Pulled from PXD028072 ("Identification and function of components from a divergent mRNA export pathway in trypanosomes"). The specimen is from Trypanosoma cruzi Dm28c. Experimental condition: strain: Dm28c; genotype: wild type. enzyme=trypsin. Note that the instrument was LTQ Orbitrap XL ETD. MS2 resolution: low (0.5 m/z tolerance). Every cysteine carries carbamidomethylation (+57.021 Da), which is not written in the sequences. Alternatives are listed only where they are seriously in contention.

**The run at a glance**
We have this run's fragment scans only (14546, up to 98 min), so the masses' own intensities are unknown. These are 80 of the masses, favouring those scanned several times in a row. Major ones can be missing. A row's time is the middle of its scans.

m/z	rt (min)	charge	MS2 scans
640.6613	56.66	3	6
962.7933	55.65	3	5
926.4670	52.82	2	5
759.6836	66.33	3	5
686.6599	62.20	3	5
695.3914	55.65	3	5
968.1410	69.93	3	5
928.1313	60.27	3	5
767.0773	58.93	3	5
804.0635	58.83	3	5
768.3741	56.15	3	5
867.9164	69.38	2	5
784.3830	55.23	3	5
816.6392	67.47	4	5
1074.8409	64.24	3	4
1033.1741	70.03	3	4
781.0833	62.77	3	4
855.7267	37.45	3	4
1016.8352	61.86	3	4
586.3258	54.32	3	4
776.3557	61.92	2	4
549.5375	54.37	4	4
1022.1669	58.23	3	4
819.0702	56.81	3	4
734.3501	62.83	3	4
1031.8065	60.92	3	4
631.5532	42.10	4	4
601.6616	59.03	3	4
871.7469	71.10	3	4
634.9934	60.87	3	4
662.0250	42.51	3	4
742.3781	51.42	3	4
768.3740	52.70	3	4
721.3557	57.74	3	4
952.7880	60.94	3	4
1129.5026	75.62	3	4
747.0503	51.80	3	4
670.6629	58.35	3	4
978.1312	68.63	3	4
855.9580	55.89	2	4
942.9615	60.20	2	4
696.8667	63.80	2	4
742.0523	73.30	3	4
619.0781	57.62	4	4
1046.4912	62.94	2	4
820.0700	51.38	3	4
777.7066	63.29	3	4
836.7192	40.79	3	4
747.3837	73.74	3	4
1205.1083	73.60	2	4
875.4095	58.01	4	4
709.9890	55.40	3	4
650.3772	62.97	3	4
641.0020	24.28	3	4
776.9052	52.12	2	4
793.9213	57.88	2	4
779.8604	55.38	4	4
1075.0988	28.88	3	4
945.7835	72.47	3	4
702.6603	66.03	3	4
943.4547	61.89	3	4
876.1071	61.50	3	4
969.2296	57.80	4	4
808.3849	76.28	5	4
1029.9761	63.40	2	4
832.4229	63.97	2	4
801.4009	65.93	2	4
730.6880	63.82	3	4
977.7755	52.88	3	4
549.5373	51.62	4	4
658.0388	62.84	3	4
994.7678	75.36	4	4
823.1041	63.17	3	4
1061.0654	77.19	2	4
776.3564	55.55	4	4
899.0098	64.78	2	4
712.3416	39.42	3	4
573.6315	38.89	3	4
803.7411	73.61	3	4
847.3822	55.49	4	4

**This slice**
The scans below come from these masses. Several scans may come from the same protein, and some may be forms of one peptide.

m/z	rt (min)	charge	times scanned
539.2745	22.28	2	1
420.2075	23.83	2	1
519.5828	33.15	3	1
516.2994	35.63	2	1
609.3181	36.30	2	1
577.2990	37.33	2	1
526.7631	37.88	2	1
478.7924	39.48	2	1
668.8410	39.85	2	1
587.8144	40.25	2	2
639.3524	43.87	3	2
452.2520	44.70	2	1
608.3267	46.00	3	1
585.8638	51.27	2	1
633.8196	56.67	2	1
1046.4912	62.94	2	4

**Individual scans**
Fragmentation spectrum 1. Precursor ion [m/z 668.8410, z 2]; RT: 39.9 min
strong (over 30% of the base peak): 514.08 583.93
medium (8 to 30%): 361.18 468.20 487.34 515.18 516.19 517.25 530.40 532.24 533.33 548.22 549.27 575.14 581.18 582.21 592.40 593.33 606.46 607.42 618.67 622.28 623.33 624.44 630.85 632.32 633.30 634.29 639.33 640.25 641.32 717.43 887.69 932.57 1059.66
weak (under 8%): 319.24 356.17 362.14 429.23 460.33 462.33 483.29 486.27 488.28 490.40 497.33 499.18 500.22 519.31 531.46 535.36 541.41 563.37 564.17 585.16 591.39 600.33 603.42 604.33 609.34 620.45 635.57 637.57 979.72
Peak annotations: {"462.33": "y4", "533.33": "y5", "583.93": "y11²⁺", "620.45": "b6", "717.43": "y7", "932.57": "y9"}
Likeliest peptide: LGAYSQALADAEK, probability 99%

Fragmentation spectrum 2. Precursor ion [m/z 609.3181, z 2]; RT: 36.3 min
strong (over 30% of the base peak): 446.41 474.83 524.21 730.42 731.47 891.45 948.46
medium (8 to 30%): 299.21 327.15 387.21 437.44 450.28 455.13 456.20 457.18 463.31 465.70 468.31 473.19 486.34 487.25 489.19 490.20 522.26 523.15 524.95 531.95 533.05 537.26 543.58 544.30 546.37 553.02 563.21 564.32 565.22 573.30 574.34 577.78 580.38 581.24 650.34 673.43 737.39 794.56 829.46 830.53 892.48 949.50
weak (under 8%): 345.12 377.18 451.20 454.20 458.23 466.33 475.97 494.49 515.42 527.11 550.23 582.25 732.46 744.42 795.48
Peak annotations: {"299.21": "a4", "327.15": "b4", "377.18": "y3", "446.41": "y8²⁺", "463.31": "b6-H2O", "474.83": "y9²⁺", "515.42": "y10-H2O²⁺", "524.21": "y10²⁺", "537.26": "y4", "550.23": "b7-H2O", "553.02": "y11²⁺", "650.34": "y5", "737.39": "y6", "891.45": "y8", "892.48": "y8 M+1", "948.46": "y9", "949.50": "y9 M+1"}
Likeliest peptide: IGVGPGSICTTR, probability 99%

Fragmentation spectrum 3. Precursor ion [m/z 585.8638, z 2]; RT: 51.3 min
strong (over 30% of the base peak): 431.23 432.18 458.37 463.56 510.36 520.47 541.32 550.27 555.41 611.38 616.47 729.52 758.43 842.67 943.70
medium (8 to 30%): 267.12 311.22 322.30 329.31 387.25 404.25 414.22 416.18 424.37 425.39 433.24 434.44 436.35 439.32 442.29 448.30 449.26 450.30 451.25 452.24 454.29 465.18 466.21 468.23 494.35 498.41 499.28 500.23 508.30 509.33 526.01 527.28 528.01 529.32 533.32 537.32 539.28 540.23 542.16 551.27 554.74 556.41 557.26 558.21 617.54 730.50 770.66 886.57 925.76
Peak annotations: {"311.22": "b3-H2O", "329.31": "b3", "414.22": "a4", "424.37": "b4-H2O", "442.29": "b4", "458.37": "y4", "529.32": "y5", "537.32": "b5-H2O", "555.41": "b5", "616.47": "y6", "617.54": "y6 M+1", "729.52": "y7", "730.50": "y7 M+1", "842.67": "y8", "943.70": "y9"}
Likeliest peptide: INTLISAGIIR, probability 99%

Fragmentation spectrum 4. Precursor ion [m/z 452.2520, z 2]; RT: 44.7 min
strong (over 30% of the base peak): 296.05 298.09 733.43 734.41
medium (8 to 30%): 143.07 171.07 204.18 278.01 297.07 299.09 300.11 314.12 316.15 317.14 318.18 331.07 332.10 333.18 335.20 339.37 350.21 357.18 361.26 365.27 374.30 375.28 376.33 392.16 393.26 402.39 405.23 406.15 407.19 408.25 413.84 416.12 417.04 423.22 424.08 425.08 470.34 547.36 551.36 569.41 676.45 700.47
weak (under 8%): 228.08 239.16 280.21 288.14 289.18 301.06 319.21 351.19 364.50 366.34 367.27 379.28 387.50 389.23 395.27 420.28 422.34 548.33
Peak annotations: {"143.07": "a2", "171.07": "b2", "204.18": "y2", "228.08": "b3", "318.18": "y3-NH3", "335.20": "y3", "357.18": "b4", "470.34": "b5", "547.36": "y5", "548.33": "y5 M+1", "551.36": "b6-H2O", "569.41": "b6", "676.45": "y6", "700.47": "b7", "733.43": "y7", "734.41": "y7 M+1"}
Likeliest peptide: GLGELVMGK, probability 99%

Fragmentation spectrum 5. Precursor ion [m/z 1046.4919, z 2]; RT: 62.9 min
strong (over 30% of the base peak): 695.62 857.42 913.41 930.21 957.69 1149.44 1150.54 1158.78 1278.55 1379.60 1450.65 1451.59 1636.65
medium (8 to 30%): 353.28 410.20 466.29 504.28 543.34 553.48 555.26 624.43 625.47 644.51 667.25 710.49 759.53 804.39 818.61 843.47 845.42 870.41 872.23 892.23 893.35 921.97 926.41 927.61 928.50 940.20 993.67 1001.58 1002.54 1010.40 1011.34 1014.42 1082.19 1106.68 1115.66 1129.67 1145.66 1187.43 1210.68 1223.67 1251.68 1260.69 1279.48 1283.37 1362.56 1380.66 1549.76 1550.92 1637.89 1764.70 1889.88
Peak annotations: {"466.29": "y4", "543.34": "b6", "624.43": "b7-H2O", "845.42": "y15-H2O²⁺", "857.42": "y7", "1106.68": "b11", "1149.44": "y9", "1150.54": "y9 M+1", "1278.55": "y10", "1279.48": "y10 M+1", "1362.56": "y11-NH3", "1379.60": "y11", "1380.66": "y11 M+1", "1450.65": "y12", "1451.59": "y12 M+1", "1549.76": "y13", "1636.65": "y14", "1764.70": "y16"}
Likeliest peptide: TLLGASVATEYEFDEFDGK, probability 99%

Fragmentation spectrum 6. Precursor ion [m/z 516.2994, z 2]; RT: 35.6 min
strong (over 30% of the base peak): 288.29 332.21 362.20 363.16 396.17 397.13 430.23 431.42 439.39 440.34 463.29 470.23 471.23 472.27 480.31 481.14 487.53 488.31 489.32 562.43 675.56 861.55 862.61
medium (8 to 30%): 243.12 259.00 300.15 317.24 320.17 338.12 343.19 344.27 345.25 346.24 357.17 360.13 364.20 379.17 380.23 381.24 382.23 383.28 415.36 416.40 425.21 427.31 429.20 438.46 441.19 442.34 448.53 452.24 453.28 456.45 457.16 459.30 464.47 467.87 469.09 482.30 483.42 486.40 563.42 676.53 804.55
Against scan 4, the neutral mass is about 128.09 Da heavier. Shared peaks include that scan's b4 and b5. Shifted by that mass: that scan's y2 to 332.21 (y3 here), y3 to 463.29 (y4 here), y5 to 675.56 (y6 here), y6 to 804.55 (y7 here), y7 to 861.55 (y8 here).
Peak annotations: {"332.21": "y3", "357.17": "b4", "431.42": "y8²⁺", "452.24": "b5-H2O", "463.29": "y4", "464.47": "y4 M+1", "470.23": "b5", "562.43": "y5", "563.42": "y5 M+1", "675.56": "y6", "676.53": "y6 M+1", "804.55": "y7", "861.55": "y8", "862.61": "y8 M+1"}
Likeliest peptide: GLGELVMGKK, probability 99%

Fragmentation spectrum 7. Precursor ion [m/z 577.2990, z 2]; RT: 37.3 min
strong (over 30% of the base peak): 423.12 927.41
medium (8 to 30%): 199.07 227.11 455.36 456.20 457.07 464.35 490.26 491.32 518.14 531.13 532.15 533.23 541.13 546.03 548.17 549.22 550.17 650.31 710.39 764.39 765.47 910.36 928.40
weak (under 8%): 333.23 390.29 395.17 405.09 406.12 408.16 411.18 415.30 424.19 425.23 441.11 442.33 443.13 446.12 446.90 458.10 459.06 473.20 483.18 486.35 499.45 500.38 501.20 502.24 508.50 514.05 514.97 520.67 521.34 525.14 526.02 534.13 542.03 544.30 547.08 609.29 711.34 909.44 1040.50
Peak annotations: {"199.07": "a2", "227.11": "b2", "390.29": "b3", "455.36": "y7-H2O²⁺", "464.35": "y7²⁺", "486.35": "b4-H2O", "532.15": "y4-NH3", "549.22": "y4", "650.31": "y5", "764.39": "y6", "765.47": "y6 M+1", "909.44": "y7-H2O", "910.36": "y7-NH3", "927.41": "y7", "928.40": "y7 M+1", "1040.50": "y8"}
Likeliest peptide: LLYNTCIEK, probability 99%

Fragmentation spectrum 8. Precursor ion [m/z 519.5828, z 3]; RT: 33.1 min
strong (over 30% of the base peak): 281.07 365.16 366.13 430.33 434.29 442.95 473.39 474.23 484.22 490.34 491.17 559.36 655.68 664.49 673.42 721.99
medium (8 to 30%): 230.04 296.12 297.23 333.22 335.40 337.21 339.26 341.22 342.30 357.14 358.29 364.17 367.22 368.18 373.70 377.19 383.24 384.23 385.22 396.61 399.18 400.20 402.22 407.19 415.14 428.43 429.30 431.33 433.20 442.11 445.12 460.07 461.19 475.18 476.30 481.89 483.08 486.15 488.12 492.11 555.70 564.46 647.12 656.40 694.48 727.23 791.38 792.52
Peak annotations: {"230.04": "b2", "333.22": "y3", "407.19": "b7²⁺", "430.33": "y4", "431.33": "y4 M+1", "442.95": "b8²⁺", "559.36": "y5", "564.46": "b10²⁺", "664.49": "y12²⁺", "673.42": "y6", "721.99": "y13²⁺"}
Likeliest peptide: NDLHFADANEPVSK, probability 99%

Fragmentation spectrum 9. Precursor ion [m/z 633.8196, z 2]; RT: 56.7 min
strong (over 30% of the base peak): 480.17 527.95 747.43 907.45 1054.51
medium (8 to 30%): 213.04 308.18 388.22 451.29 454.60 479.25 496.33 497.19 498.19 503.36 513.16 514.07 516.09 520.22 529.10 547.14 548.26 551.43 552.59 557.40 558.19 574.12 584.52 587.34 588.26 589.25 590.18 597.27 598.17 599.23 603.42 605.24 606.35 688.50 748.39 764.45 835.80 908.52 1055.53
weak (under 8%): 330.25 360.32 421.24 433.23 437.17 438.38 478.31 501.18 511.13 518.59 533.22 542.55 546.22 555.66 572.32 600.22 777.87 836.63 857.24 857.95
Peak annotations: {"360.32": "b3", "388.22": "y3", "503.36": "y4", "520.22": "b4", "527.95": "y8²⁺", "584.52": "y9²⁺", "747.43": "y6", "748.39": "y6 M+1", "764.45": "b6", "907.45": "y7", "908.52": "y7 M+1", "1054.51": "y8", "1055.53": "y8 M+1"}
Likeliest peptide: VLFCLMDNVR, probability 99%

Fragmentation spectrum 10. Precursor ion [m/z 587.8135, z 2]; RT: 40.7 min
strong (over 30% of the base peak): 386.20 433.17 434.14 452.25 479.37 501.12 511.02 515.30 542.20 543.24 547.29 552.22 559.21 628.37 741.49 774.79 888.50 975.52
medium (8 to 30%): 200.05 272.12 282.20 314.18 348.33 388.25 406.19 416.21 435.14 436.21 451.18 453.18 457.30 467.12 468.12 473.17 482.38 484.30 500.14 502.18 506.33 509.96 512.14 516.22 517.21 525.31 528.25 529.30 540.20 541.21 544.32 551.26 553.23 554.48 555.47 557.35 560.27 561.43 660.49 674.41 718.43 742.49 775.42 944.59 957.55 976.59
Peak annotations: {"200.05": "b2", "272.12": "y2", "386.20": "y3", "406.19": "a4", "416.21": "b4-H2O", "434.14": "b4", "435.14": "b4 M+1", "515.30": "y4", "516.22": "y4 M+1", "529.30": "b5-H2O", "547.29": "b5", "552.22": "y9²⁺", "628.37": "y5", "660.49": "b6", "741.49": "y6", "742.49": "y6 M+1", "888.50": "y7", "957.55": "y8-H2O", "975.52": "y8", "976.59": "y8 M+1"}
Likeliest peptide: AQSFLIENPR, probability 99%

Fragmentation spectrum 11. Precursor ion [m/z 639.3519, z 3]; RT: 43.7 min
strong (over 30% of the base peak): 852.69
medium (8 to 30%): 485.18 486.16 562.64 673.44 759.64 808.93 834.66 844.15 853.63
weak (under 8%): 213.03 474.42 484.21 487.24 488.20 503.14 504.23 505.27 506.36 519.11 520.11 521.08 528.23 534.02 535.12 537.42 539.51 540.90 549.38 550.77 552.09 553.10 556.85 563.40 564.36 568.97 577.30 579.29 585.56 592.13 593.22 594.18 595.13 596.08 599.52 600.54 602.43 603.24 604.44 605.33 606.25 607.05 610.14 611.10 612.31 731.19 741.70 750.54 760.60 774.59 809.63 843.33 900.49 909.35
Peak annotations: {"213.03": "b2", "562.64": "b11-H2O²⁺ or y16-H2O³⁺", "602.43": "y5", "673.44": "y6", "759.64": "y14²⁺", "774.59": "y7", "808.93": "y15²⁺", "852.69": "y16²⁺"}
Likeliest peptide: VLSVGDRVDNSTATLLQK, probability 99%

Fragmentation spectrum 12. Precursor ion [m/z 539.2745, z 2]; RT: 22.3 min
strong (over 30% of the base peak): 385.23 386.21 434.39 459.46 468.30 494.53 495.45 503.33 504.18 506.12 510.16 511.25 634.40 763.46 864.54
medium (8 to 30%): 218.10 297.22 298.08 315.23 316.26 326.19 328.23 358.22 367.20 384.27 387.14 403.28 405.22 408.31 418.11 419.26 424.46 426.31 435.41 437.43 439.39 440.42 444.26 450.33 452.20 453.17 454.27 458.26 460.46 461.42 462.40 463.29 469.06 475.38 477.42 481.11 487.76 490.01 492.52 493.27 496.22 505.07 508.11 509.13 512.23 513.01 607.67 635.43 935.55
Peak annotations: {"218.10": "y2", "297.22": "b4-H2O", "315.23": "b4", "426.31": "b5-H2O", "434.39": "y4", "444.26": "b5", "468.30": "y9²⁺", "634.40": "y6", "635.43": "y6 M+1", "763.46": "y7", "864.54": "y8", "935.55": "y9"}
Likeliest peptide: AAATELSSEAK, probability 99%

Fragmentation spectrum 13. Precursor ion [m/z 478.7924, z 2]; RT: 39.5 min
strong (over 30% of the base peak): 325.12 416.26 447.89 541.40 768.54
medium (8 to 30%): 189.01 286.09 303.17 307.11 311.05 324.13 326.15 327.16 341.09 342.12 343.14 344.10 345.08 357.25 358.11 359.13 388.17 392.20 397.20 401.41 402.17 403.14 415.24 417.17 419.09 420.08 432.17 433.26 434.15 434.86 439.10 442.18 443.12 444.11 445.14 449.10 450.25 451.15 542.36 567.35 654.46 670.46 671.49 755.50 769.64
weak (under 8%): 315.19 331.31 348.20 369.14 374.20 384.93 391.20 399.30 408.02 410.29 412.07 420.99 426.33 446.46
Peak annotations: {"189.01": "b2", "286.09": "b3-NH3", "303.17": "b3", "331.31": "y3", "384.93": "y7²⁺", "399.30": "b4-NH3", "416.26": "b4", "417.17": "b4 M+1", "426.33": "y4-H2O", "541.40": "y5", "542.36": "y5 M+1", "654.46": "y6", "768.54": "y7", "769.64": "y7 M+1"}
Likeliest peptide: TSNIPILAK, probability 99%

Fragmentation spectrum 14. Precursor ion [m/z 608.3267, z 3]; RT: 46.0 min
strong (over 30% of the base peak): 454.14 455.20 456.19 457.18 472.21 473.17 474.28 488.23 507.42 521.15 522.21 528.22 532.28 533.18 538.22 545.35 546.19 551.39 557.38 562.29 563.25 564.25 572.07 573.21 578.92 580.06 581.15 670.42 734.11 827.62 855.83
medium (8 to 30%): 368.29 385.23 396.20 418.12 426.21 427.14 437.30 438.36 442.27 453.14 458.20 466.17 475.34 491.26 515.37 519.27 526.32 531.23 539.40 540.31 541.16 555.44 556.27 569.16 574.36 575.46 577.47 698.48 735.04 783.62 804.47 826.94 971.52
Peak annotations: {"385.23": "y7²⁺", "442.27": "y8²⁺", "528.22": "b10²⁺", "555.44": "y5", "563.25": "y10²⁺", "577.47": "b11²⁺", "670.42": "y6 or b13²⁺", "698.48": "b7", "734.11": "y13²⁺", "783.62": "y14²⁺", "826.94": "y15²⁺", "855.83": "y16²⁺"}
Likeliest peptide: LGSVNNLELNVDASHLK, probability 99%

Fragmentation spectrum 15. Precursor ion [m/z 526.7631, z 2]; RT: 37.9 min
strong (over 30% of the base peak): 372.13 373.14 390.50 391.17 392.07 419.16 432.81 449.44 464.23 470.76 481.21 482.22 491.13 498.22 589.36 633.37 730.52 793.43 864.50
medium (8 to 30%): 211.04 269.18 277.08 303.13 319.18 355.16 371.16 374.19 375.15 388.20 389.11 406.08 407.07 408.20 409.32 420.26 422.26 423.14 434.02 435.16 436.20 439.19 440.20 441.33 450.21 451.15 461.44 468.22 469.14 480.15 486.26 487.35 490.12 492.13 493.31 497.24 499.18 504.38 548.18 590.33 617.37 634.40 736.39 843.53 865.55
Peak annotations: {"432.81": "y9²⁺", "461.44": "y4", "464.23": "b5", "498.22": "y10²⁺", "589.36": "y6", "590.33": "y6 M+1", "736.39": "y7", "793.43": "y8", "864.50": "y9", "865.55": "y9 M+1"}
Likeliest peptide: GMAGFGANLSK, probability 99%

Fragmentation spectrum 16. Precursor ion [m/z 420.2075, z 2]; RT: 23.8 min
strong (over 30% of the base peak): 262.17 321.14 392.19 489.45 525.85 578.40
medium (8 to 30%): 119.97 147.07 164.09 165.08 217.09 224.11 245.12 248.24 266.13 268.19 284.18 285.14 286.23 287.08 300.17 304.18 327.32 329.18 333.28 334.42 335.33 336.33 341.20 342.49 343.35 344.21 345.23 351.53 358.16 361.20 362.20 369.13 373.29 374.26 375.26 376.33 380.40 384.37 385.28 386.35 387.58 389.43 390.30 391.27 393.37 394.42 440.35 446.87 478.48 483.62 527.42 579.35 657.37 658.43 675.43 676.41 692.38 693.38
Peak annotations: {"147.07": "y1", "245.12": "b2-NH3", "248.24": "y2", "262.17": "b2", "361.20": "y3", "578.40": "y5", "579.35": "y5 M+1", "675.43": "b6-H2O or y6-NH3", "692.38": "y6"}
Likeliest peptide: FNGCLTK, probability 75%

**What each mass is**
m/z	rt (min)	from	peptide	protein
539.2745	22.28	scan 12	AAATELSSEAK	Stress-induced protein sti1 (V5AUF3)
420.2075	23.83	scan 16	FNGCLTK (uncertain)	Large ribosomal subunit protein uL10 (P26796), if the peptide is right
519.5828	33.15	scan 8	NDLHFADANEPVSK	GMPR
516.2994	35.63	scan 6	GLGELVMGKK	Large ribosomal subunit protein uL10 (P26796)
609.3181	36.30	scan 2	IGVGPGSICTTR	GMPR
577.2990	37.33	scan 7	LLYNTCIEK	Large ribosomal subunit protein uL10 (P26796)
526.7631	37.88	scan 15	GMAGFGANLSK	GMPR
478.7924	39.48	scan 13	TSNIPILAK	GMPR
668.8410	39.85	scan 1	LGAYSQALADAEK	Stress-induced protein sti1 (V5AUF3)
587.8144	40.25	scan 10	AQSFLIENPR	GMPR
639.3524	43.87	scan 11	VLSVGDRVDNSTATLLQK	Large ribosomal subunit protein uL10 (P26796)
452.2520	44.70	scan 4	GLGELVMGK	Large ribosomal subunit protein uL10 (P26796)
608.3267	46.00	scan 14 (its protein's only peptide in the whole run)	LGSVNNLELNVDASHLK	Arginase (V5C1U3) (rests on one peptide)
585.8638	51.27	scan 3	INTLISAGIIR	Stress-induced protein sti1 (V5AUF3)
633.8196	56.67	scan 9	VLFCLMDNVR	Large ribosomal subunit protein uL10 (P26796)
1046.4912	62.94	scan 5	TLLGASVATEYEFDEFDGK	Large ribosomal subunit protein uL10 (P26796)

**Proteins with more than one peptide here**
- Scans 1, 3 and 12: 3 peptides of Stress-induced protein sti1 (TCDM_07494, V5AUF3). These scans cover residues 221-231, 415-427 and 543-553 of its 556 residues.
- Scans 2, 8, 10, 13 and 15: 5 peptides of GMP reductase (GMPR, V5BAV1). These scans cover residues 94-103, 148-161, 191-199, 310-321 and 400-410 of its 491 residues.
- Scans 4, 5, 6, 7, 9 and 11: 6 peptides of Large ribosomal subunit protein uL10 (P26796). These scans cover residues 25-34, 47-56, 78-86, 167-184 and 254-272 of its 323 residues. Scan 16 may belong here too.